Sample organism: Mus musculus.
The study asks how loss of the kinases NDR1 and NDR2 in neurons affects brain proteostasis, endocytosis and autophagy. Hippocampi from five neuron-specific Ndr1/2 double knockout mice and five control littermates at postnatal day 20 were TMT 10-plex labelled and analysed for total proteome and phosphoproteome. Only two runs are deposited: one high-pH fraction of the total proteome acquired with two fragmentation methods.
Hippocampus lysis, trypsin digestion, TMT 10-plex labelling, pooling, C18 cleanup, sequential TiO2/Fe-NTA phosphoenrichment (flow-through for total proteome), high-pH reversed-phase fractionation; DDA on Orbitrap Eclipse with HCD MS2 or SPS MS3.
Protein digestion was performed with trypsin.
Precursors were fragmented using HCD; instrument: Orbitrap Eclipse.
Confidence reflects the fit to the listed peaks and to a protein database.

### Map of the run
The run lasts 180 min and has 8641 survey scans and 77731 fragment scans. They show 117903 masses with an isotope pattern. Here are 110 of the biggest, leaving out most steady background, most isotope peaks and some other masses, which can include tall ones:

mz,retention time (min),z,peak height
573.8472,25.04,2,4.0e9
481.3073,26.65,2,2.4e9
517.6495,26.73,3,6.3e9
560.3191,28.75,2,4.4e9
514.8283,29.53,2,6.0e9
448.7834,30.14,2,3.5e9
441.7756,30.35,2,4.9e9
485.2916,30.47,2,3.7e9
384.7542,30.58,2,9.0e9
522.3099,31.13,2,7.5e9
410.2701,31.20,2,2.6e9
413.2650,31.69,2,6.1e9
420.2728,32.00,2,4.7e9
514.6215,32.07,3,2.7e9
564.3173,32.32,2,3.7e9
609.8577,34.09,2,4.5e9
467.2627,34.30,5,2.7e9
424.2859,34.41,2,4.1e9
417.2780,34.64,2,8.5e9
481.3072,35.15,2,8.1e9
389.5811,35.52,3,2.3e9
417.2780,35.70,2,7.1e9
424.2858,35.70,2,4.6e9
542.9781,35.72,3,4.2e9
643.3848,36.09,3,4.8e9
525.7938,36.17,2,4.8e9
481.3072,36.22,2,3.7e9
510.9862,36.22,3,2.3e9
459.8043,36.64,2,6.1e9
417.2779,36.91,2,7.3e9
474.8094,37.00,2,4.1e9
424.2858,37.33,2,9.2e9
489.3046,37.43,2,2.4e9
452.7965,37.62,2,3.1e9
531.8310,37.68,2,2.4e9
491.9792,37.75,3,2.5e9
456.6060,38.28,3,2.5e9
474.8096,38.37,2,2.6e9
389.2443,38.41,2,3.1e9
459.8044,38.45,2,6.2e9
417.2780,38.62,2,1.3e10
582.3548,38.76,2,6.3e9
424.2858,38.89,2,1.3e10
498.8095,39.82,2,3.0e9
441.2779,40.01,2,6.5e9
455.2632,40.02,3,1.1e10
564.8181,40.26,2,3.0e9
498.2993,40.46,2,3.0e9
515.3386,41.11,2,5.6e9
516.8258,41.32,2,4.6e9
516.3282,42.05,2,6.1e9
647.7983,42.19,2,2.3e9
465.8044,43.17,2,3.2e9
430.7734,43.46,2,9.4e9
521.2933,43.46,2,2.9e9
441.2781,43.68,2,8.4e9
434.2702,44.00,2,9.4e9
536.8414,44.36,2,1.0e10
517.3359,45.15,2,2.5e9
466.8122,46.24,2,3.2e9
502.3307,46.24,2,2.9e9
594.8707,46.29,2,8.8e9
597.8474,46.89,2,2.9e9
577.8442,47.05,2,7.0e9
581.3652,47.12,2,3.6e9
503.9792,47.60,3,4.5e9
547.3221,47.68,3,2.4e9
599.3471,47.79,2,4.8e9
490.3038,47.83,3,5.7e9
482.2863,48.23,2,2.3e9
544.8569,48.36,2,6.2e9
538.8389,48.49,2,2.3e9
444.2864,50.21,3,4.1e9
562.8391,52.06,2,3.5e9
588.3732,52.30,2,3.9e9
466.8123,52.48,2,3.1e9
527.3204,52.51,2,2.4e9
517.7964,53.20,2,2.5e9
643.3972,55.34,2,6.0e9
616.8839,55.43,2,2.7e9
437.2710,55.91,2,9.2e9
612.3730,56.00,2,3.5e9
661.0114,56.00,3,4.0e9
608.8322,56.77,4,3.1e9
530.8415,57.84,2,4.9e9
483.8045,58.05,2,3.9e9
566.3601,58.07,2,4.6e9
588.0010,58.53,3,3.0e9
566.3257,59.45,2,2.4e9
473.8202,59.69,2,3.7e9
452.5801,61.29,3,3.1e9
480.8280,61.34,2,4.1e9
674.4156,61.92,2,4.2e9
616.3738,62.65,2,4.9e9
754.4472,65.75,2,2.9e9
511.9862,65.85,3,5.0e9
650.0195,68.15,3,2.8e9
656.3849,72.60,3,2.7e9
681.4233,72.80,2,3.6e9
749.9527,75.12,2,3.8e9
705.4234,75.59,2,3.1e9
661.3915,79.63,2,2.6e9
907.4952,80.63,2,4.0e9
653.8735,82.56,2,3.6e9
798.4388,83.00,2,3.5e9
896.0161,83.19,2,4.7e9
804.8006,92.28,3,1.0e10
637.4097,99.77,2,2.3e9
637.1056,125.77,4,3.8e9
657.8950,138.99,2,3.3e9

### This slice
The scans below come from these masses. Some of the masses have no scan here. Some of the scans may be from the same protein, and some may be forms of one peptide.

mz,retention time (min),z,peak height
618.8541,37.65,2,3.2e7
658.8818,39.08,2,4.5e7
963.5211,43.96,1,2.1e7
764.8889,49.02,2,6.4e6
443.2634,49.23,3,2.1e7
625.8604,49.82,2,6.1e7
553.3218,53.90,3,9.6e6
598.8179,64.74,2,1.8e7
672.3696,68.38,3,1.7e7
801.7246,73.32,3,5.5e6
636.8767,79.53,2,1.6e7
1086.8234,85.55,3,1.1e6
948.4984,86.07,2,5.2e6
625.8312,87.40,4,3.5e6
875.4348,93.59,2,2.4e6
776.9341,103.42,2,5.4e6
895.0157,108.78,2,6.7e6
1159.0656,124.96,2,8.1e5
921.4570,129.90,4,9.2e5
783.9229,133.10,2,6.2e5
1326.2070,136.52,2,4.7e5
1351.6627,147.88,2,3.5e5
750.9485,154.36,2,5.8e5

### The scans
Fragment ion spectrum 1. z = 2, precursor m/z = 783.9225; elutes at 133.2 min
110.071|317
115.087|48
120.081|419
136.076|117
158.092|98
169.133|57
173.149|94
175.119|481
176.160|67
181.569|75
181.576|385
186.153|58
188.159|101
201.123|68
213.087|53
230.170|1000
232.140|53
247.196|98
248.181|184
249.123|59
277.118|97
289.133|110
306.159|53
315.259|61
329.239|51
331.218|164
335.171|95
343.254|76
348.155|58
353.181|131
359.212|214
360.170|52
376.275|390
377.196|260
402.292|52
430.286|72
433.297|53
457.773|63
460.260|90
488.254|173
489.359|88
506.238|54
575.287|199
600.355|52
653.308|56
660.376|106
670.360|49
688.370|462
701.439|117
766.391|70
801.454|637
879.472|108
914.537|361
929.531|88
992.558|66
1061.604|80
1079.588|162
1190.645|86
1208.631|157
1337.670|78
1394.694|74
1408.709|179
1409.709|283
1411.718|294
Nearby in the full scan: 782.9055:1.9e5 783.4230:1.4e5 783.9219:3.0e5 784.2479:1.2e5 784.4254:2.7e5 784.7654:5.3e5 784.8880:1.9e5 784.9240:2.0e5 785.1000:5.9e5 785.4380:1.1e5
Explained peaks: 175.119 y1 +R; 306.159 y2 +M; 377.196 y3 +A; 506.238 y4 +E; 653.308 y5 +F; 766.391 y6 +L; 879.472 y7 +L; 992.558 y8 +L; 1079.588 y9 +S; 1208.631 y10 +E; 359.212 b1 +[+229.1629]-E; 488.254 b2 +E; 575.287 b3 +S; 688.370 b4 +L; 801.454 b5 +L; 914.537 b6 +L; 1061.604 b7 +F; 1190.645 b8 +E; 158.092 y1-NH3; 289.133 y2-NH3; 360.170 y3-NH3; 670.360 b4-H2O; 331.218 a1; 460.260 a2; 660.376 a4; 201.123 int. SL; 249.123 int. FE-CO; 277.118 int. FE; 348.155 int. FEA; 120.081 F immonium; 230.170 whole tag
Peptide matches:
1) [+229.1629]-EESLLLFEAMR [near certain]
Source protein: Glutamine--tRNA ligase (Qars1, Q8BML9)

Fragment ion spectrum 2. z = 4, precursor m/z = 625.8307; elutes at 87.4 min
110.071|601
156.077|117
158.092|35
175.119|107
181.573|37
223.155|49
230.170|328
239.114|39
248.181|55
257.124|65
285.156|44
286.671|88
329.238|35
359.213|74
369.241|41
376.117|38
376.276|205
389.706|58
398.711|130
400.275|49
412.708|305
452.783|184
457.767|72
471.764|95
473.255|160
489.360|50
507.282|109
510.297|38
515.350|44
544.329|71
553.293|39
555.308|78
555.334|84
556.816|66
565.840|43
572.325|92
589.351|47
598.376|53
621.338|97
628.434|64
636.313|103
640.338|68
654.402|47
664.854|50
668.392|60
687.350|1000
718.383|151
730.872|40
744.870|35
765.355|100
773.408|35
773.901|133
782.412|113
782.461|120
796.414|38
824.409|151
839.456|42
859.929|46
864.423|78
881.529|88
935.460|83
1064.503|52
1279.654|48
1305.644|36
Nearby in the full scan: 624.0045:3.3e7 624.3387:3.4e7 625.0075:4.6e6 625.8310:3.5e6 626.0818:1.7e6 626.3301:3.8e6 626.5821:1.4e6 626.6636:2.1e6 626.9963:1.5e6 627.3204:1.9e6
Explained peaks: 376.276 y1 +K[+229.1629]; 452.783 y5 2+; 510.297 y6 2+ +D; 640.338 y8 2+ +ME; 718.383 y10 2+ +GV; 782.412 y11 2+ +Q; 359.213 b1 +[+229.1629]-E; 473.255 b2 +N; 572.325 b3 +V; 687.350 b4 +D; 824.409 b5 +H; 412.708 b5 2+; 515.350 y2-NH3; 628.434 y3-NH3; 773.408 y11-H2O 2+; 773.901 y11-NH3 2+; 544.329 a3; 796.414 a5; 285.156 int. QGV; 376.117 int. MED; 110.071 H immonium; 230.170 whole tag
Peptide matches:
1) [+229.1629]-ENVDHIQGVMEDMQLRK[+229.1629] [near certain]
Source protein: SEC14 domain and spectrin repeat-containing protein 1 (Sestd1, Q80UK0)
Looks chimeric with: [+229.1629]-ARDIQEAVESC[+57.0215]LTR, charge 3, m/z 626.33; its peaks: 175.119 y1; 636.313 y5; 765.355 y6; 864.423 y7; 935.460 y8; 1064.503 y9; 1305.644 y11

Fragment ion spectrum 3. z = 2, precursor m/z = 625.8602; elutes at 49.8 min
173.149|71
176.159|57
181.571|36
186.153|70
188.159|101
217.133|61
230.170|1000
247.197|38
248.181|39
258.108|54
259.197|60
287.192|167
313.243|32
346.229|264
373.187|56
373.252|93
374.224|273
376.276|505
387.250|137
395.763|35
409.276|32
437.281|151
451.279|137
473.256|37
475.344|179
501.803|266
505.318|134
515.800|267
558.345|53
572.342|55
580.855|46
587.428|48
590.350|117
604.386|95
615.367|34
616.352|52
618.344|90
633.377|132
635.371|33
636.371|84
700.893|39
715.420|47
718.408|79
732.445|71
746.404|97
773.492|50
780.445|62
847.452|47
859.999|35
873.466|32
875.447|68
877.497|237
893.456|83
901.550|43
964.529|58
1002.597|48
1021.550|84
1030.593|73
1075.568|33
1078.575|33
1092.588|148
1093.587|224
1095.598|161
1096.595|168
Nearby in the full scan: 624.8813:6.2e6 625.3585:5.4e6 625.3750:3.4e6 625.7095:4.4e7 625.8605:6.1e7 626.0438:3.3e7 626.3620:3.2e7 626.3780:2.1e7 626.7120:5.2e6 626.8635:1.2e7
Explained peaks: 376.276 y1 +K[+229.1629]; 505.318 y2 +E; 633.377 y3 +Q; 780.445 y4 +F; 877.497 y5 +P; 964.529 y6 +S; 287.192 b1 +[+229.1629]-G; 374.224 b2 +S; 618.344 b4 +PF; 746.404 b5 +Q; 875.447 b6 +E; 615.367 y3-H2O; 616.352 y3-NH3; 259.197 a1; 346.229 a2; 590.350 a4; 718.408 a5; 847.452 a6; 373.187 int. PFQ; 230.170 whole tag
Peptide matches:
1) [+229.1629]-GSPFQEK[+229.1629] [near certain]
Source protein: Cannabinoid receptor 1 (Cnr1, P47746)

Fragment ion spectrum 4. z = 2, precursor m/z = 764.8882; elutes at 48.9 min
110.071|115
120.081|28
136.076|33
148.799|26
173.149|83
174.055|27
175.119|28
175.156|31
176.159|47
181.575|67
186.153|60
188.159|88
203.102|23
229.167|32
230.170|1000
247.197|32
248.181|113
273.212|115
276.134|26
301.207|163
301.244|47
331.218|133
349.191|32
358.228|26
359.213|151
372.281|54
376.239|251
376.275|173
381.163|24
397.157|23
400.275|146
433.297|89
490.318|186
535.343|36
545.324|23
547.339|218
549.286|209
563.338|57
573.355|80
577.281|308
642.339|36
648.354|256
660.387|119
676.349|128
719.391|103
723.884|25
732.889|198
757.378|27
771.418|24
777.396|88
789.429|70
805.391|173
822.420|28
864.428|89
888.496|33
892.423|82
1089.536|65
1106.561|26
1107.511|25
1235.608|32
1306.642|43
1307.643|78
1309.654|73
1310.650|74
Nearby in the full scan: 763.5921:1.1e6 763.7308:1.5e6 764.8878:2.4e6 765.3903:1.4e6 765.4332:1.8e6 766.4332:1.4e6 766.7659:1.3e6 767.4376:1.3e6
Explained peaks: 376.275 y1 +K[+229.1629]; 433.297 y2 +G; 490.318 y3 +G; 359.213 b1 +[+229.1629]-E; 577.281 b2 +W[+31.9898]; 676.349 b3 +V; 805.391 b4 +E; 892.423 b5 +S; 573.355 y4-CH4SO; 660.387 y5-CH4SO; 789.429 y6-CH4SO; 888.496 y7-CH4SO; 1106.561 y8-CH4SO; 331.218 a1; 549.286 a2; 648.354 a3; 777.396 a4; 864.428 a5; 732.889 precursor-CH4SO 2+; 230.170 whole tag
Peptide matches:
1) [+229.1629]-EW[+31.9898]VESM[+15.9949]GGK[+229.1629] [very likely]
Source protein: Hsc70-interacting protein (St13, Q99L47)

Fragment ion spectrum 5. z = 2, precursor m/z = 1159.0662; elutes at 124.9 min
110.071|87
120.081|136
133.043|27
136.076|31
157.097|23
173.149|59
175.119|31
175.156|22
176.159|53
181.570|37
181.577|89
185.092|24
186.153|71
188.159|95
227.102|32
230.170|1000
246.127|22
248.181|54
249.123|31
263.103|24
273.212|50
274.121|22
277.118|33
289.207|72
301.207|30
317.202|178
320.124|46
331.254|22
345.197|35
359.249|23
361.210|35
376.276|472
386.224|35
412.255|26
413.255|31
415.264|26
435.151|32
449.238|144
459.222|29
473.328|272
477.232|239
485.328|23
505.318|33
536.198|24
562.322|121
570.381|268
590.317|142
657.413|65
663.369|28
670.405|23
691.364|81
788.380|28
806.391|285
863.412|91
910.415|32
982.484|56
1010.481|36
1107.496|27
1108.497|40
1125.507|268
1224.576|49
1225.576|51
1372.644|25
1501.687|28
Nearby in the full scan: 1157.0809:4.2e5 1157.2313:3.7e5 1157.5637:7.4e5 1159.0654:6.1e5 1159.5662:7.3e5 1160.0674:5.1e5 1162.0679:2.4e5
Explained peaks: 376.276 y1 +K[+229.1629]; 473.328 y2 +P; 570.381 y3 +P; 657.413 y4 +S; 317.202 b1 +[+229.1629]-S; 477.232 b2 +C[+57.0215]; 590.317 b3 +L; 691.364 b4 +T; 806.391 b5 +N[+0.9840]; 863.412 b6 +G; 1010.481 b7 +F; 1125.507 b8 +D; 1224.576 b9 +V; 359.249 y1-NH3; 459.222 b2-H2O; 788.380 b5-H2O; 1107.496 b8-H2O; 289.207 a1; 449.238 a2; 562.322 a3; 663.369 a4; 982.484 a7; 157.097 int. SP-CO; 185.092 int. SP; 246.127 int. C[+57.0215]L-CO; 249.123 int. FE-CO; 263.103 int. FD; 274.121 int. C[+57.0215]L; 277.118 int. FE; 320.124 int. N[+0.9840]GF; 435.151 int. N[+0.9840]GFD; 120.081 F immonium; 133.043 C(cam) immonium; 230.170 whole tag; 1225.576 b9 iso1
Peptide matches:
1) [+229.1629]-SC[+57.0215]LTN[+0.9840]GFDVFEC[+57.0215]SPPK[+229.1629] [near certain]
Source protein: Coronin-2A (Coro2a, Q8C0P5)

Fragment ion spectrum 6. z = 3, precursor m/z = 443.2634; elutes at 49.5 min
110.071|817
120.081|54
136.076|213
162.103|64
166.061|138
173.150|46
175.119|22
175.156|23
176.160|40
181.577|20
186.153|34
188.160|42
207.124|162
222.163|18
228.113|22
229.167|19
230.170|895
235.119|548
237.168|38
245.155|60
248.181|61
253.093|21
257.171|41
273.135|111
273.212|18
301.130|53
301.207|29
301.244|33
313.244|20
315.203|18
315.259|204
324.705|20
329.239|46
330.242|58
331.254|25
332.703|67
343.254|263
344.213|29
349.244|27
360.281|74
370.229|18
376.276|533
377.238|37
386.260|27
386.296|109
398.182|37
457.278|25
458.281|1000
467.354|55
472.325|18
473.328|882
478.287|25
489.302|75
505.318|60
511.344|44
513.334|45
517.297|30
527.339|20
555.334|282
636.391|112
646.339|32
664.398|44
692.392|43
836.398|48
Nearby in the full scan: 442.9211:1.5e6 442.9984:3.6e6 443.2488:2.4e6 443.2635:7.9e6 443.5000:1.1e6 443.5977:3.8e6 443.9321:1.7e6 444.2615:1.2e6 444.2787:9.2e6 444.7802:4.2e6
Explained peaks: 376.276 y1 +K[+229.1629]; 473.328 y2 +P; 237.168 y2 2+; 636.391 y3 +Y; 343.254 b1 +[+229.1629]-L; 458.281 b2 +D; 555.334 b3 +P; 692.392 b4 +H; 315.259 a1; 527.339 a3; 664.398 a4; 207.124 int. PH-CO; 235.119 int. PH; 273.135 int. HY-CO; 301.130 int. HY; 398.182 int. PHY; 110.071 H immonium; 136.076 Y immonium; 230.170 whole tag
Peptide matches:
1) [+229.1629]-LDPHYPK[+229.1629] [near certain]
Source protein: Coronin-2A (Coro2a, Q8C0P5)

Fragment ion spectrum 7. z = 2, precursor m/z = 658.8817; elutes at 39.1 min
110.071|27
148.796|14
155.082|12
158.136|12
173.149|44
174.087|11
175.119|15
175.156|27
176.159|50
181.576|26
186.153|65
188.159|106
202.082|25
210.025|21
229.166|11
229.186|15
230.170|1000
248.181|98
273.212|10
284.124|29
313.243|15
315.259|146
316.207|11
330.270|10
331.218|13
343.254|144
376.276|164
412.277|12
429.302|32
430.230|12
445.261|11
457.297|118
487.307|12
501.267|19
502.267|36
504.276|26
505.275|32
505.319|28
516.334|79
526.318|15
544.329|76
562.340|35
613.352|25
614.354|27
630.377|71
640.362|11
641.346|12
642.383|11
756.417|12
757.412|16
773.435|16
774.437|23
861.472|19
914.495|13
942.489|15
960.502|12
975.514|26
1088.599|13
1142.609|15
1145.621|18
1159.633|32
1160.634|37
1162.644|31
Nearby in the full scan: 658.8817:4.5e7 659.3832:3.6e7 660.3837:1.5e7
Explained peaks: 376.276 y1 +K[+229.1629]; 505.319 y2 +E; 562.340 y3 +G; 773.435 y5 +NP; 343.254 b1 +[+229.1629]-L; 457.297 b2 +N; 544.329 b3 +S; 487.307 y2-H2O; 526.318 b3-H2O; 640.362 b4-H2O; 641.346 b4-NH3; 315.259 a1; 429.302 a2; 516.334 a3; 284.124 int. PGE; 230.170 whole tag
Peptide matches:
1) [+229.1629]-LNSNPGEK[+229.1629] [near certain]
Source protein: Neuronal vesicle trafficking-associated protein 2 (Nsg2, P47759)

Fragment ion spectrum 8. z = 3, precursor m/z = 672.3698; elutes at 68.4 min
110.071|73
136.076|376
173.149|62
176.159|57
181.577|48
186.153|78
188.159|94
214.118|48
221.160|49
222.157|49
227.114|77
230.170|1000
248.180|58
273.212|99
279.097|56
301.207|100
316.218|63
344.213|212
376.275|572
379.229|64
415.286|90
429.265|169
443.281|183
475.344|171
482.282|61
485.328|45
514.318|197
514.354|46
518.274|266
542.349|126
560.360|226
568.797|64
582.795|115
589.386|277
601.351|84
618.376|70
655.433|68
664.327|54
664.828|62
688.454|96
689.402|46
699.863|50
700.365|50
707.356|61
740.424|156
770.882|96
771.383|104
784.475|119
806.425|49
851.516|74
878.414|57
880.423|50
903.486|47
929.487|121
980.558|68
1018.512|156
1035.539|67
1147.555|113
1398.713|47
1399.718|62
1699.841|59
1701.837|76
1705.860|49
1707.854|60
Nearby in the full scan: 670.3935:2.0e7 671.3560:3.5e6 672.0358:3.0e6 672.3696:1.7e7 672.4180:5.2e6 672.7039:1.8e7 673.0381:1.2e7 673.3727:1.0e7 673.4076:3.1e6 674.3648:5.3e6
Explained peaks: 376.275 y1 +K[+229.1629]; 475.344 y2 +V; 589.386 y3 +N; 688.454 y4 +V; 851.516 y5 +Y; 980.558 y6 +E; 344.213 b1 +[+229.1629]-N; 443.281 b2 +V; 514.318 b3 +A; 601.351 b4 +S; 379.229 b5 2+ +R; 1035.539 b7 +YD; 518.274 b7 2+; 582.795 b8 2+ +E; 664.327 b9 2+ +Y; 770.882 b11 2+ +VN; 740.424 b5-NH3; 903.486 b6-NH3; 1018.512 b7-NH3; 1147.555 b8-NH3; 316.218 a1; 415.286 a2; 214.118 int. VN; 279.097 int. YD; 136.076 Y immonium; 230.170 whole tag; 664.828 b9 2+ iso1; 771.383 b11 2+ iso1
Peptide matches:
1) [+229.1629]-NVASRYDEYVNVK[+229.1629] [near certain]
Source protein: Programmed cell death 6-interacting protein (Pdcd6ip, Q9WU78)

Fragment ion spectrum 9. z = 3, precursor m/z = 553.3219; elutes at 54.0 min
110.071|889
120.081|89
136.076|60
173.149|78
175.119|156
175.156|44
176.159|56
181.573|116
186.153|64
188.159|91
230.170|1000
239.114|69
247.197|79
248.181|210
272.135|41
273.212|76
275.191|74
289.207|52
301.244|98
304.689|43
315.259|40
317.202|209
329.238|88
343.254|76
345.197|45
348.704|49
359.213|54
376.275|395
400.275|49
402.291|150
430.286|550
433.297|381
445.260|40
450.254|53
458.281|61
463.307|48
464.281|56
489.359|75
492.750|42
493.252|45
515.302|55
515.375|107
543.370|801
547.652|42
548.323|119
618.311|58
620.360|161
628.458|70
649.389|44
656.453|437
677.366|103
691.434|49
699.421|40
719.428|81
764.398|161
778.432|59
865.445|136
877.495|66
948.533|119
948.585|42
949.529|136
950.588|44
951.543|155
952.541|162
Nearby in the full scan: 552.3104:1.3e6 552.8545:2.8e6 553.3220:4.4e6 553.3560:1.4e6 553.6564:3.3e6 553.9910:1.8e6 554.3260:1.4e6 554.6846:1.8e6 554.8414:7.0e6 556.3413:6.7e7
Explained peaks: 376.275 y1 +K[+229.1629]; 433.297 y2 +G; 548.323 y3 +D; 677.366 y4 +E; 764.398 y5 +S; 865.445 y6 +T; 317.202 b1 +[+229.1629]-S; 430.286 b2 +I; 543.370 b3 +I; 656.453 b4 +I; 492.750 y7-H2O 2+; 289.207 a1; 402.291 a2; 515.375 a3; 628.458 a4; 547.652 precursor-NH3 3+; 239.114 int. HT; 110.071 H immonium; 230.170 whole tag; 493.252 y7-H2O 2+ iso1
Peptide matches:
1) [+229.1629]-SIIIHTSEDGK[+229.1629] [near certain]
Source protein: Cannabinoid receptor 1 (Cnr1, P47746)

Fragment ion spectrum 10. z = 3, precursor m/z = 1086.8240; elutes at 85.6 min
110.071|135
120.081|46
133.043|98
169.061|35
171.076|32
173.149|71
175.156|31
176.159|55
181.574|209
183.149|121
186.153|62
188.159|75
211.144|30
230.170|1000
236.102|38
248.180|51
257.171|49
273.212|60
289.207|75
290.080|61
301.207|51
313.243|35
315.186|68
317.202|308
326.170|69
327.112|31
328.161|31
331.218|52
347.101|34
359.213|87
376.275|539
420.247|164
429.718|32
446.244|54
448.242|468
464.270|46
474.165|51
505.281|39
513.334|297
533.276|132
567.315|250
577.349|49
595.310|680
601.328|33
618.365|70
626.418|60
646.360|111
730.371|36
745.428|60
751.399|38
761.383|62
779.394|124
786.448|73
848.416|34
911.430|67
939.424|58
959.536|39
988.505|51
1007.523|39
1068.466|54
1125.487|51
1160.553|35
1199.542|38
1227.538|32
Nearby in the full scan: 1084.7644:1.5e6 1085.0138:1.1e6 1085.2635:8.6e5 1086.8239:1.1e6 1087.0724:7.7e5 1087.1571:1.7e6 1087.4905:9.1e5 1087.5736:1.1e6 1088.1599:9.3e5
Explained peaks: 376.275 y1 +K[+229.1629]; 513.334 y2 +H; 257.171 y2 2+; 626.418 y3 +L; 786.448 y4 +C[+57.0215]; 988.505 y6 +SD; 1160.553 y8 +GD; 317.202 b1 +[+229.1629]-S; 448.242 b2 +M; 595.310 b3 +F; 779.394 b5 +PS; 939.424 b6 +C[+57.0215]; 1068.466 b7 +E; 1125.487 b8 +G; 761.383 b5-H2O; 289.207 a1; 420.247 a2; 567.315 a3; 751.399 a5; 911.430 a6; 183.149 int. PL-CO; 211.144 int. PL; 290.080 int. C[+57.0215]E; 326.170 int. PLD; 347.101 int. C[+57.0215]EG; 474.165 int. PSC[+57.0215]E; 110.071 H immonium; 120.081 F immonium; 133.043 C(cam) immonium; 230.170 whole tag
Peptide matches:
1) [+229.1629]-SMFPSC[+57.0215]EGTAQPLDNSM[+15.9949]GDSDC[+57.0215]LHK[+229.1629] [near certain]
Source protein: Cannabinoid receptor 1 (Cnr1, P47746)
Looks chimeric with: [+229.1629]-ESSLVFDSQSSSISNK[+229.1629], charge 2, m/z 1087.07; its peaks: 446.244 b2; 533.276 b3; 577.349 y3; 646.360 b4; 745.428 b5; 1007.523 b7

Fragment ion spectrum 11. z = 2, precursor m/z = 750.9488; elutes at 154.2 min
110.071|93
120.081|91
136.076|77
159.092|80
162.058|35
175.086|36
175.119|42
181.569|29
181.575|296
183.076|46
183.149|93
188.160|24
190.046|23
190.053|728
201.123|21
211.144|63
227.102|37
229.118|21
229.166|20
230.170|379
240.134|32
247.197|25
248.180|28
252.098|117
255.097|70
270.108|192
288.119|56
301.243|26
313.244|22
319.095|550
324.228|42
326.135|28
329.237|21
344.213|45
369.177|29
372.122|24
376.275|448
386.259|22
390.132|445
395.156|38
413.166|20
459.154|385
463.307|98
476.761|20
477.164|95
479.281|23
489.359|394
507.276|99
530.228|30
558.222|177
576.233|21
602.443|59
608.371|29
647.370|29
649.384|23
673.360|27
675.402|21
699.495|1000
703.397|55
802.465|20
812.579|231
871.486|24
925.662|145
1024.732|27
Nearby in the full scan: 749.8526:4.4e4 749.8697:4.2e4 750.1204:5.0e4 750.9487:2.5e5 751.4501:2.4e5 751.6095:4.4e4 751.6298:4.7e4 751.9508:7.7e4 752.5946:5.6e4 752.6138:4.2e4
Explained peaks: 376.275 y1 +K[+229.1629]; 489.359 y2 +L; 602.443 y3 +I; 699.495 y4 +P; 812.579 y5 +L; 925.662 y6 +I; 1024.732 y7 +V; 190.053 b1 +[+42.0106]-M[+15.9949]; 319.095 b2 +E; 390.132 b3 +A; 477.164 b4 +S; 576.233 b5 +V; 255.097 b2-CH4SO; 326.135 b3-CH4SO; 372.122 b3-H2O; 413.166 b4-CH4SO; 459.154 b4-H2O; 558.222 b5-H2O; 162.058 a1; 183.149 int. LP-CO; 211.144 int. LP; 270.108 int. EAS-H2O; 288.119 int. EAS; 324.228 int. ILP; 230.170 whole tag
Peptide matches:
1) [+42.0106]-M[+15.9949]EASVILPILK[+229.1629] [near certain]
Source protein: SEC14 domain and spectrin repeat-containing protein 1 (Sestd1, Q80UK0)

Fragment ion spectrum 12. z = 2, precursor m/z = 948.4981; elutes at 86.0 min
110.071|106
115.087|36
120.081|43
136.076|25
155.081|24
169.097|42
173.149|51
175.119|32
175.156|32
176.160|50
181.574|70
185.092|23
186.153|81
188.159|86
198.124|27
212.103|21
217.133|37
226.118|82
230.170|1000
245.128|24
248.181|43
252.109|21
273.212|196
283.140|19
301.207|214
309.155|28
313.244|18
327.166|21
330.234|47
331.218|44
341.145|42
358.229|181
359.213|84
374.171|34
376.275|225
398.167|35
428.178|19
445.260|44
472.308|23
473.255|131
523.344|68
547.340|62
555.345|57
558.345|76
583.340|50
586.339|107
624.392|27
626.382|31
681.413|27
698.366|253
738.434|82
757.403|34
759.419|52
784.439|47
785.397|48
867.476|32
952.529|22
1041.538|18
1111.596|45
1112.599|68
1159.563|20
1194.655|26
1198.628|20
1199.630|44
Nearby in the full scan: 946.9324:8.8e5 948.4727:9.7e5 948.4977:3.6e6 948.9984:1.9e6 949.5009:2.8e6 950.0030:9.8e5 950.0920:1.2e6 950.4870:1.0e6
Explained peaks: 376.275 y1 +K[+229.1629]; 523.344 y2 +F; 624.392 y3 +T; 681.413 y4 +G; 738.434 y5 +G; 867.476 y6 +E; 1111.596 y8 +PF; 1198.628 y9 +S; 301.207 b1 +[+229.1629]-A; 358.229 b2 +G; 583.340 b4 +PQ; 698.366 b5 +D; 785.397 b6 +S; 273.212 a1; 330.234 a2; 555.345 a4; 757.403 a6; 283.140 int. GPQ; 341.145 int. PQD; 374.171 int. PFE; 398.167 int. GPQD; 428.178 int. PQDS; 120.081 F immonium; 230.170 whole tag
Peptide matches:
1) [+229.1629]-AGPQDSPFEGGTFK[+229.1629] [near certain]
Source protein: Ubiquitin-conjugating enzyme E2 N (Ube2n, P61089)

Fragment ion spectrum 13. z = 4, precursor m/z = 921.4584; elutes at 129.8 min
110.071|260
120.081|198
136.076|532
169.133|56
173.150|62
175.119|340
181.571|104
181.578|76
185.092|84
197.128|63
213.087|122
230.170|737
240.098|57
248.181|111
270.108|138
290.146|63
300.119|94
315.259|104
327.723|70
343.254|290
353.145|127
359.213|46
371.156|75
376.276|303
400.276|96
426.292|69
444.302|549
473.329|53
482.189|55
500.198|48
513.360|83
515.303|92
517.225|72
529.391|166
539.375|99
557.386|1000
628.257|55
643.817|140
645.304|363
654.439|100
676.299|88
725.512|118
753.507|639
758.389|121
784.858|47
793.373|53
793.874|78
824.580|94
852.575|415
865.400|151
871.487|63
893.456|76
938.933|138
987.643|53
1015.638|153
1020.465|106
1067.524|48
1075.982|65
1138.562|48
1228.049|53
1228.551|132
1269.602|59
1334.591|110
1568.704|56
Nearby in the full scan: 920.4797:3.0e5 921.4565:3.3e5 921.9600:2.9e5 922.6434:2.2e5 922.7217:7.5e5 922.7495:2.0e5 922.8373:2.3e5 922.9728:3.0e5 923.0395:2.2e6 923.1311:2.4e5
Explained peaks: 175.119 y1 +R; 290.146 y2 +D; 643.817 y11 2+; 793.373 y14 2+ +PSD; 865.400 y16 2+ +GS; 938.933 y17 2+ +F; 1020.465 y18 2+ +Y; 1228.049 y22 2+; 343.254 b1 +[+229.1629]-L; 444.302 b2 +T; 557.386 b3 +I; 654.439 b4 +P; 753.507 b5 +V; 852.575 b6 +V; 1015.638 b7 +Y; 1067.524 y9-NH3; 1138.562 y10-NH3; 1269.602 y11-NH3; 1568.704 y14-NH3; 784.858 y14-NH3 2+; 1075.982 y19-NH3 2+; 426.292 b2-H2O; 539.375 b3-H2O; 315.259 a1; 529.391 a3; 725.512 a5; 824.580 a6; 987.643 a7; 169.133 int. PV-CO; 185.092 int. SP; 197.128 int. PV; 213.087 int. PD; 270.108 int. PDG; 300.119 int. PSD; 371.156 int. PDGT; 500.198 int. PDGTE; 628.257 int. PDGTEQ; 110.071 H immonium; 120.081 F immonium; 136.076 Y immonium; 230.170 whole tag; 793.874 y14 2+ iso1; 1228.551 y22 2+ iso1
Peptide matches:
1) [+229.1629]-LTIPVVYPDGTEQYFGSPSDMASTAEHIRDR with an M+1 precursor [near certain]
Source protein: SEC14 domain and spectrin repeat-containing protein 1 (Sestd1, Q80UK0)

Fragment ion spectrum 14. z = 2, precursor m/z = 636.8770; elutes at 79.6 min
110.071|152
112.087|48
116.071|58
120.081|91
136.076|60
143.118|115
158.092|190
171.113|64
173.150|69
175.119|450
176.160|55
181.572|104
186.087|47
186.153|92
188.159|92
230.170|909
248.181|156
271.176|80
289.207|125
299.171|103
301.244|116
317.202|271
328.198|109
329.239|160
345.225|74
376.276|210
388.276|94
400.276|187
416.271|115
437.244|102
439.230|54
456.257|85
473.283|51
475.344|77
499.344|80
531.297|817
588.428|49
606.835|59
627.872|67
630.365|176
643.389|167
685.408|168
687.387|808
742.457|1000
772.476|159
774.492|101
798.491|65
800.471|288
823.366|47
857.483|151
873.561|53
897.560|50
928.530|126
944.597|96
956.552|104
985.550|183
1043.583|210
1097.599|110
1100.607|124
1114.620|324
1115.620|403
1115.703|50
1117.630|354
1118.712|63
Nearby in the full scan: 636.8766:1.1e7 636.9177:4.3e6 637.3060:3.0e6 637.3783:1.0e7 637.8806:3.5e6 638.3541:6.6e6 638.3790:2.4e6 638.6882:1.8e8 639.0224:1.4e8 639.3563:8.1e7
Explained peaks: 175.119 y1 +R; 345.225 y3 +GL; 473.283 y4 +Q; 643.389 y6 +GL; 742.457 y7 +V; 857.483 y8 +D; 956.552 y9 +V; 317.202 b1 +[+229.1629]-S; 416.271 b2 +V; 531.297 b3 +D; 630.365 b4 +V; 687.387 b5 +G; 800.471 b6 +L; 928.530 b7 +Q; 985.550 b8 +G; 158.092 y1-NH3; 271.176 y2-NH3; 328.198 y3-NH3; 456.257 y4-NH3; 289.207 a1; 388.276 a2; 772.476 a6; 627.872 precursor-H2O 2+; 143.118 int. GL-CO; 171.113 int. GL; 186.087 int. QG; 299.171 int. GLQ; 112.087 R-NH3 immonium; 230.170 whole tag
Peptide matches:
1) [+229.1629]-SVDVGLQGLR [near certain]
Source protein: SEC14 domain and spectrin repeat-containing protein 1 (Sestd1, Q80UK0)
Looks chimeric with: [+229.1629]-VAVGEIVK[+229.1629], charge 2, m/z 636.92; its peaks: 376.276 y1; 400.276 b2; 475.344 y2; 499.344 b3; 588.428 y3; 685.408 b5; 774.492 y5; 798.491 b6; 873.561 y6; 897.560 b7; 944.597 y7

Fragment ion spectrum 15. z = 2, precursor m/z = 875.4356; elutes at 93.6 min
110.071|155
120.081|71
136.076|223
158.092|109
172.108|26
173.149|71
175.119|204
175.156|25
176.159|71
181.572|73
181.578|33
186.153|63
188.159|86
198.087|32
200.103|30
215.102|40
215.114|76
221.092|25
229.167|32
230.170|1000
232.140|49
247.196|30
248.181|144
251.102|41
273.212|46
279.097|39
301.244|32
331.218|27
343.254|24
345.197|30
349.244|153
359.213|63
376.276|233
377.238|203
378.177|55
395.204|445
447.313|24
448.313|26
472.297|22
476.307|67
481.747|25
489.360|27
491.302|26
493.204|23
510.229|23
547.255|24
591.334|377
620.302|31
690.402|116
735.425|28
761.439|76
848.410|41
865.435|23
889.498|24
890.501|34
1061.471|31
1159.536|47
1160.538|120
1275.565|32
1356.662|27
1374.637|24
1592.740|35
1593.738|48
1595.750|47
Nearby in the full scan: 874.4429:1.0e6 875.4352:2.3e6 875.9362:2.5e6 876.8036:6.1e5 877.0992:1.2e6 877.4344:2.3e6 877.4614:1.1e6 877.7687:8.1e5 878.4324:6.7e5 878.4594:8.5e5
Explained peaks: 175.119 y1 +R; 232.140 y2 +G; 395.204 y3 +Y; 510.229 y4 +D; 1159.536 y10; 377.238 b1 +[+229.1629]-F; 476.307 b2 +V; 591.334 b3 +D; 690.402 b4 +V; 761.439 b5 +A; 889.498 b6 +Q; 158.092 y1-NH3; 215.114 y2-NH3; 378.177 y3-NH3; 493.204 y4-NH3; 349.244 a1; 448.313 a2; 172.108 int. AQ-CO; 200.103 int. AQ; 215.102 int. VD; 221.092 int. YG; 251.102 int. YD-CO; 279.097 int. YD; 120.081 F immonium; 136.076 Y immonium; 230.170 whole tag
Peptide matches:
1) [+229.1629]-FVDVAQSTYDYGR [near certain]
Source protein: SEC14 domain and spectrin repeat-containing protein 1 (Sestd1, Q80UK0)

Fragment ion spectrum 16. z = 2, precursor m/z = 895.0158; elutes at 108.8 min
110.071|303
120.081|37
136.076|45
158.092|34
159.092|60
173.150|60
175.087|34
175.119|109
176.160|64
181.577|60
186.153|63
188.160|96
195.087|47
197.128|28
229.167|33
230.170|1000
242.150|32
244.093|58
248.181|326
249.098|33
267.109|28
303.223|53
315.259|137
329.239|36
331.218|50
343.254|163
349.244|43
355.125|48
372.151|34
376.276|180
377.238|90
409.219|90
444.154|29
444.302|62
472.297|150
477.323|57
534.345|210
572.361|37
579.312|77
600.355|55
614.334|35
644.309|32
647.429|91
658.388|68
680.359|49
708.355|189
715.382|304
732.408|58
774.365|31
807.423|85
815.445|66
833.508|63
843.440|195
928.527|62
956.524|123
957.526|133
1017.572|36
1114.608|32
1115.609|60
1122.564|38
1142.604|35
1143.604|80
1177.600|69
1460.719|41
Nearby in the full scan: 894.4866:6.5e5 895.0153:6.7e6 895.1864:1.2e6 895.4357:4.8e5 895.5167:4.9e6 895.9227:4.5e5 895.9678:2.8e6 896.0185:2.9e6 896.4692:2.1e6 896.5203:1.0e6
Explained peaks: 376.276 y1 +K[+229.1629]; 477.323 y2 +T; 534.345 y3 +G; 647.429 y4 +I; 833.508 y5 +W; 343.254 b1 +[+229.1629]-L; 472.297 b2 +E; 600.355 b3 +Q; 715.382 b4 +D; 843.440 b5 +Q; 956.524 b6 +L; 1142.604 b7 +W; 315.259 a1; 444.302 a2; 572.361 a3; 815.445 a5; 928.527 a6; 1114.608 a7; 372.151 int. QDQ; 159.092 W immonium; 230.170 whole tag; 957.526 b6 iso1
Peptide matches:
1) [+229.1629]-LEQDQLWIGTK[+229.1629] [near certain]
Source protein: Ubiquitin domain-containing protein UBFD1 (Ubfd1, Q78JW9)
Looks chimeric with: [+229.1629]-TPADC[+57.0215]PVIAIDSFR, charge 2, m/z 895.97; its peaks: 175.119 y1; 409.219 y3; 614.334 b4; 774.365 b5; 1017.572 y9; 1177.600 y10; 1460.719 y13

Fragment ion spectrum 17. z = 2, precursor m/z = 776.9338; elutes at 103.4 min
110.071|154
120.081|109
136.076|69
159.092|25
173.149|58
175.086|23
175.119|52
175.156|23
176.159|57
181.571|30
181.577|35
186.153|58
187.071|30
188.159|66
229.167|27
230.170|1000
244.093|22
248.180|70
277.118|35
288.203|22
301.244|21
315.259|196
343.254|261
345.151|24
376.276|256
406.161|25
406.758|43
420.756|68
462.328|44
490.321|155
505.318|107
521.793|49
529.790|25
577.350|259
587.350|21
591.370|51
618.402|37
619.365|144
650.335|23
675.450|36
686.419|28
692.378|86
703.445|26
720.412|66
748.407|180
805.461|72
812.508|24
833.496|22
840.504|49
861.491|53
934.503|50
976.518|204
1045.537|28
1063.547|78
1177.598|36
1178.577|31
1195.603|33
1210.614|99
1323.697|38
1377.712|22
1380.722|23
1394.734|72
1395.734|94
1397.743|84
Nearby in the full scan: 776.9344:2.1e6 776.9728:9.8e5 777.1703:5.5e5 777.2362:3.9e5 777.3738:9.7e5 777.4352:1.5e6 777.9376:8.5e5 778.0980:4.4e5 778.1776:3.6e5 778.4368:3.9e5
Explained peaks: 376.276 y1 +K[+229.1629]; 577.350 y3 +SN; 692.378 y4 +D; 805.461 y5 +L; 934.503 y6 +E; 1210.614 y8 +FE; 343.254 b1 +[+229.1629]-L; 490.321 b2 +F; 619.365 b3 +E; 748.407 b4 +E; 861.491 b5 +L; 976.518 b6 +D; 1063.547 b7 +S; 1177.598 b8 +N; 1045.537 b7-H2O; 315.259 a1; 462.328 a2; 591.370 a3; 720.412 a4; 833.496 a5; 277.118 int. FE; 406.161 int. FEE; 120.081 F immonium; 230.170 whole tag
Peptide matches:
1) [+229.1629]-LFEELDSNK[+229.1629] [near certain]
Source protein: Mitochondrial adenyl nucleotide antiporter SLC25A23 (Slc25a23, Q6GQS1)

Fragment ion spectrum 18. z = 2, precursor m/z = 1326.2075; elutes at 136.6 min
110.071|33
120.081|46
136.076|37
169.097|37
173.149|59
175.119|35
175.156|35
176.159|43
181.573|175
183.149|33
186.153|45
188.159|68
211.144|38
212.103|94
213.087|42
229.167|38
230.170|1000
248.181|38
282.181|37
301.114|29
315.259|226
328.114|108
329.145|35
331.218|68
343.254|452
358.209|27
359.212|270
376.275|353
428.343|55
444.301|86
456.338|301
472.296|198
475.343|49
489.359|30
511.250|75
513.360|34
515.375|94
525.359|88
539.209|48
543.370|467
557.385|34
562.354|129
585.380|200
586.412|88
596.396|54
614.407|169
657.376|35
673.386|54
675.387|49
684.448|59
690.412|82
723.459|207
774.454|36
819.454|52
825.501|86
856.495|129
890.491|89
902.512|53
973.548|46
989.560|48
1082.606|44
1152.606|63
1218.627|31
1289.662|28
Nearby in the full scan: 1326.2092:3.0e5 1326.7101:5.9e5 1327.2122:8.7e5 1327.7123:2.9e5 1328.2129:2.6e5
Explained peaks: 376.275 y1 +K[+229.1629]; 562.354 y2 +W; 690.412 y3 +Q; 819.454 y4 +E; 890.491 y5 +A; 989.560 y6 +V; 1218.627 y8 +ND; 1289.662 y9 +A; 343.254 b1 +[+229.1629]-L; 456.338 b2 +L; 543.370 b3 +S; 614.407 b4 +A; 825.501 b6 +PN; 1152.606 b9 +PDD; 673.386 y3-NH3; 525.359 b3-H2O; 596.396 b4-H2O; 315.259 a1; 428.343 a2; 515.375 a3; 586.412 a4; 169.097 int. AP; 183.149 int. PL-CO; 211.144 int. PL; 212.103 int. PN; 213.087 int. PD; 282.181 int. PLA; 301.114 int. AND; 328.114 int. PDD; 329.145 int. NDV; 511.250 int. PLAND; 539.209 int. PNPDD; 230.170 whole tag
Peptide matches:
1) [+229.1629]-LLSAPNPDDPLANDVAEQWK[+229.1629] [near certain]
Source protein: Ubiquitin-conjugating enzyme E2 N (Ube2n, P61089)

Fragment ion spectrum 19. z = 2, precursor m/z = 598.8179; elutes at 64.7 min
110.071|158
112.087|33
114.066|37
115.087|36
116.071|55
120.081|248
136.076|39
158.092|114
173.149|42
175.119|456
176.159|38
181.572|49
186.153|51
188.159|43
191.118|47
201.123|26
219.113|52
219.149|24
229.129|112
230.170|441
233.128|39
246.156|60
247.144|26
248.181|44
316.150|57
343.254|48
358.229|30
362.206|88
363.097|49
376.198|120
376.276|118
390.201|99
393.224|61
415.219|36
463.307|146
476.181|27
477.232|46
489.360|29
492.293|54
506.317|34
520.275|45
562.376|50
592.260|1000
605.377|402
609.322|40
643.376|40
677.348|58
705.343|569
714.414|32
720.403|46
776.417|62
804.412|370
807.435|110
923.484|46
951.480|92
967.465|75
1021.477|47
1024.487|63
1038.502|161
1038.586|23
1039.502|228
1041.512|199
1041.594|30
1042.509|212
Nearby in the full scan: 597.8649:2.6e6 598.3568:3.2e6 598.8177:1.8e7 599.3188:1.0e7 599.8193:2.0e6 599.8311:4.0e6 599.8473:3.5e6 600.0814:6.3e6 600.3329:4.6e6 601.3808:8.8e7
Explained peaks: 175.119 y1 +R; 246.156 y2 +A; 393.224 y3 +F; 492.293 y4 +V; 605.377 y5 +I; 720.403 y6 +D; 807.435 y7 +S; 390.201 b1 +[+229.1629]-C[+57.0215]; 477.232 b2 +S; 592.260 b3 +D; 705.343 b4 +I; 804.412 b5 +V; 951.480 b6 +F; 158.092 y1-NH3; 229.129 y2-NH3; 376.198 y3-NH3; 362.206 a1; 677.348 a4; 776.417 a5; 923.484 a6; 191.118 int. FA-CO; 219.113 int. FA; 219.149 int. VF-CO; 247.144 int. VF; 316.150 int. SDI; 415.219 int. SDIV; 112.087 R-NH3 immonium; 120.081 F immonium; 230.170 whole tag
Peptide matches:
1) [+229.1629]-C[+57.0215]SDIVFAR [near certain]
Source protein: Programmed cell death 6-interacting protein (Pdcd6ip, Q9WU78)

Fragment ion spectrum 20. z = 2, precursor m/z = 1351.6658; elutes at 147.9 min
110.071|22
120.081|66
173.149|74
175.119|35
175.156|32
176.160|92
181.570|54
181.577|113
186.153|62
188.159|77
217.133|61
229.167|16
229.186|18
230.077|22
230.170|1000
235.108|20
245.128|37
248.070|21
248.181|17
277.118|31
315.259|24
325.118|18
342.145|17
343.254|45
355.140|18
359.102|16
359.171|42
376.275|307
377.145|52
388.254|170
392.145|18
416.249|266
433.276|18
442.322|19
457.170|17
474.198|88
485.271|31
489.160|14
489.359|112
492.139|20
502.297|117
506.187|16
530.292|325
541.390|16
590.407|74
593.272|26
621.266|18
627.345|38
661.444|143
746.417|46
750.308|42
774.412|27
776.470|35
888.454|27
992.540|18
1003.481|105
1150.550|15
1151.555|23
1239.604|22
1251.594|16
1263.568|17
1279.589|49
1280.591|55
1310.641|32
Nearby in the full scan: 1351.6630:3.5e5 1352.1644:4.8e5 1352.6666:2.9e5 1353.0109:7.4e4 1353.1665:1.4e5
Explained peaks: 376.275 y1 +K[+229.1629]; 489.359 y2 +I; 590.407 y3 +T; 661.444 y4 +A; 776.470 y5 +D; 992.540 y7 +SE; 1239.604 y9 +SC[+57.0215]; 1310.641 y10 +A; 416.249 b1 +[+229.1629]-W; 530.292 b2 +N; 627.345 b3 +P; 774.412 b4 +F; 888.454 b5 +N; 1003.481 b6 +D; 1150.550 b7 +F; 1279.589 b8 +E; 388.254 a1; 502.297 a2; 746.417 a4; 1251.594 a8; 217.133 int. PF-CO; 230.077 int. ND; 245.128 int. PF; 248.070 int. SC[+57.0215]; 277.118 int. FE; 359.171 int. NPF; 377.145 int. FND; 392.145 int. DFE; 474.198 int. PFND; 492.139 int. C[+57.0215]SED; 506.187 int. NDFE; 621.266 int. PFNDF; 750.308 int. PFNDFE; 120.081 F immonium; 230.170 whole tag; 1280.591 b8 iso1
Peptide matches:
1) [+229.1629]-WNPFNDFEIASC[+57.0215]SEDATIK[+229.1629] [near certain]
Source protein: Coronin-2A (Coro2a, Q8C0P5)

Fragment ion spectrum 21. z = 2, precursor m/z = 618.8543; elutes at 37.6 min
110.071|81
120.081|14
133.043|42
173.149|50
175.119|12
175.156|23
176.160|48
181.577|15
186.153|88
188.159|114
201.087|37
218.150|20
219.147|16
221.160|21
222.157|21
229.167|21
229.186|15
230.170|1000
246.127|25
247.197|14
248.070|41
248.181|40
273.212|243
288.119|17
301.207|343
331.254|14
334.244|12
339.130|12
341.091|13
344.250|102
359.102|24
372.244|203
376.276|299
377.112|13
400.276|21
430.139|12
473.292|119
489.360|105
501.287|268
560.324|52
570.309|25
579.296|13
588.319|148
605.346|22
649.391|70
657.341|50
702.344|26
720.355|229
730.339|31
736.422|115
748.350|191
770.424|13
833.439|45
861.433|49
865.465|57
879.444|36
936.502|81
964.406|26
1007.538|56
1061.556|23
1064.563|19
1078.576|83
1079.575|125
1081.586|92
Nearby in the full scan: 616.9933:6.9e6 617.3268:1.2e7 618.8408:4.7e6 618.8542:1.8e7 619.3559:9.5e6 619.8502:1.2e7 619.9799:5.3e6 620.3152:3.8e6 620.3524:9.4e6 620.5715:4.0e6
Explained peaks: 376.276 y1 +K[+229.1629]; 489.360 y2 +I; 649.391 y3 +C[+57.0215]; 736.422 y4 +S; 865.465 y5 +E; 936.502 y6 +A; 301.207 b1 +[+229.1629]-A; 372.244 b2 +A; 501.287 b3 +E; 588.319 b4 +S; 748.350 b5 +C[+57.0215]; 861.433 b6 +I; 570.309 b4-H2O; 730.339 b5-H2O; 273.212 a1; 344.250 a2; 473.292 a3; 560.324 a4; 720.355 a5; 833.439 a6; 201.087 int. AE; 248.070 int. SC[+57.0215]; 288.119 int. AES; 359.102 int. ESC[+57.0215]-H2O; 377.112 int. ESC[+57.0215]; 133.043 C(cam) immonium; 230.170 whole tag
Peptide matches:
1) [+229.1629]-AAESC[+57.0215]IK[+229.1629] [near certain]
Source protein: Cannabinoid receptor 1 (Cnr1, P47746)

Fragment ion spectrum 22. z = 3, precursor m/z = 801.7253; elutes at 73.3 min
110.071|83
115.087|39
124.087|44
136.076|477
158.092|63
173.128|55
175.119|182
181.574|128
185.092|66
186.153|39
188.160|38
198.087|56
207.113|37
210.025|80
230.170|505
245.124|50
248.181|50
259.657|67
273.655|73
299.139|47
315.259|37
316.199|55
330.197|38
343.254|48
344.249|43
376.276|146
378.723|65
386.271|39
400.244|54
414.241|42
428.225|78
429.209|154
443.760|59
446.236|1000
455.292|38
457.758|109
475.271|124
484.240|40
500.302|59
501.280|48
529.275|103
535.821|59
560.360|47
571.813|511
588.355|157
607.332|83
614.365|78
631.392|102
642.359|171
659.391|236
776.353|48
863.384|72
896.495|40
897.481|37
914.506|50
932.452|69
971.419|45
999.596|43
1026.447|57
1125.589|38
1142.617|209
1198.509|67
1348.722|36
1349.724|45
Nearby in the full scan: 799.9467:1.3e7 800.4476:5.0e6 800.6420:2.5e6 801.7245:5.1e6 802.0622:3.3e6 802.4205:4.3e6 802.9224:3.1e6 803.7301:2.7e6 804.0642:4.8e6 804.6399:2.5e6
Explained peaks: 175.119 y1 +R; 446.236 y4 +PSS; 776.353 y7 +SQD; 863.384 y8 +S; 1026.447 y9 +Y; 386.271 b1 +[+229.1629]-R; 273.655 b2 2+ +C[+57.0215]; 659.391 b3 +I; 330.197 b3 2+; 378.723 b4 2+ +P; 414.241 b5 2+ +A; 914.506 b6 +S; 457.758 b6 2+; 1142.617 b8 +LD; 571.813 b8 2+; 607.332 b9 2+ +A; 158.092 y1-NH3; 245.124 y2-NH3; 428.225 y4-H2O; 429.209 y4-NH3; 529.275 b2-NH3; 642.359 b3-NH3; 896.495 b6-H2O; 897.481 b6-NH3; 1125.589 b8-NH3; 631.392 a3; 185.092 int. PS; 484.240 int. PASLD; 136.076 Y immonium; 230.170 whole tag
Peptide matches:
1) [+229.1629]-RC[+57.0215]IPASLDAYYSSQDPSSR with an M+1 precursor [near certain]
Source protein: Neuronal vesicle trafficking-associated protein 2 (Nsg2, P47759)

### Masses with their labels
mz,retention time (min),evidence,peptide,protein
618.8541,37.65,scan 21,[+229.1629]-AAESC[+57.0215]IK[+229.1629],Cnr1
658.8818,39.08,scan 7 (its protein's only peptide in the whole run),[+229.1629]-LNSNPGEK[+229.1629],Nsg2 (rests on one peptide)
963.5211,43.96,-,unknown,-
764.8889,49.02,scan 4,[+229.1629]-EW[+31.9898]VESM[+15.9949]GGK[+229.1629],St13
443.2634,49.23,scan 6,[+229.1629]-LDPHYPK[+229.1629],Coro2a
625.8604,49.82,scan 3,[+229.1629]-GSPFQEK[+229.1629],Cnr1
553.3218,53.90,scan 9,[+229.1629]-SIIIHTSEDGK[+229.1629],Cnr1
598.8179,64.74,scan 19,[+229.1629]-C[+57.0215]SDIVFAR,Pdcd6ip
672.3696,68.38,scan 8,[+229.1629]-NVASRYDEYVNVK[+229.1629],Pdcd6ip
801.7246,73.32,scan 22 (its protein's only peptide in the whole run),[+229.1629]-RC[+57.0215]IPASLDAYYSSQDPSSR with an M+1 precursor,Nsg2 (rests on one peptide)
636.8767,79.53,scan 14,[+229.1629]-SVDVGLQGLR,Sestd1
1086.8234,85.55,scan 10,[+229.1629]-SMFPSC[+57.0215]EGTAQPLDNSM[+15.9949]GDSDC[+57.0215]LHK[+229.1629],Cnr1
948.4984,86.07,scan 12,[+229.1629]-AGPQDSPFEGGTFK[+229.1629],Ube2n
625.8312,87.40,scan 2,[+229.1629]-ENVDHIQGVMEDMQLRK[+229.1629],Sestd1
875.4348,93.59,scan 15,[+229.1629]-FVDVAQSTYDYGR,Sestd1
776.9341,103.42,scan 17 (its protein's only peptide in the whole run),[+229.1629]-LFEELDSNK[+229.1629],Slc25a23 (rests on one peptide)
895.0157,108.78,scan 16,[+229.1629]-LEQDQLWIGTK[+229.1629],Ubfd1
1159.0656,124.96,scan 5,[+229.1629]-SC[+57.0215]LTN[+0.9840]GFDVFEC[+57.0215]SPPK[+229.1629],Coro2a
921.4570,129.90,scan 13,[+229.1629]-LTIPVVYPDGTEQYFGSPSDMASTAEHIRDR with an M+1 precursor,Sestd1
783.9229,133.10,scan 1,[+229.1629]-EESLLLFEAMR,Qars1
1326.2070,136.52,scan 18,[+229.1629]-LLSAPNPDDPLANDVAEQWK[+229.1629],Ube2n
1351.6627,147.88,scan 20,[+229.1629]-WNPFNDFEIASC[+57.0215]SEDATIK[+229.1629],Coro2a
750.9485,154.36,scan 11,[+42.0106]-M[+15.9949]EASVILPILK[+229.1629],Sestd1

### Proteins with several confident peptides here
- Scans 2, 11, 13, 14 and 15: 5 peptides of SEC14 domain and spectrin repeat-containing protein 1 (Sestd1, Q80UK0). These scans cover residues 1-11, 426-435, 463-479, 544-556 and 645-675 of its 696 residues.
- Scans 3, 9, 10 and 21: 4 peptides of Cannabinoid receptor 1 (Cnr1, P47746). These scans cover residues 55-61, 317-327, 411-435 and 446-452 of its 473 residues.
- Scans 5, 6 and 20: 3 peptides of Coronin-2A (Coro2a, Q8C0P5). These scans cover residues 71-77, 90-108 and 462-477 of its 524 residues.
- Scans 7 and 22: 2 peptides of Neuronal vesicle trafficking-associated protein 2 (Nsg2, P47759). These scans cover residues 4-11 and 111-129 of its 171 residues.
- Scans 8 and 19: 2 peptides of Programmed cell death 6-interacting protein (Pdcd6ip, Q9WU78). These scans cover residues 286-298 and 691-698 of its 869 residues.
- Scans 12 and 18: 2 peptides of Ubiquitin-conjugating enzyme E2 N (Ube2n, P61089). These scans cover residues 40-53 and 111-130 of its 152 residues.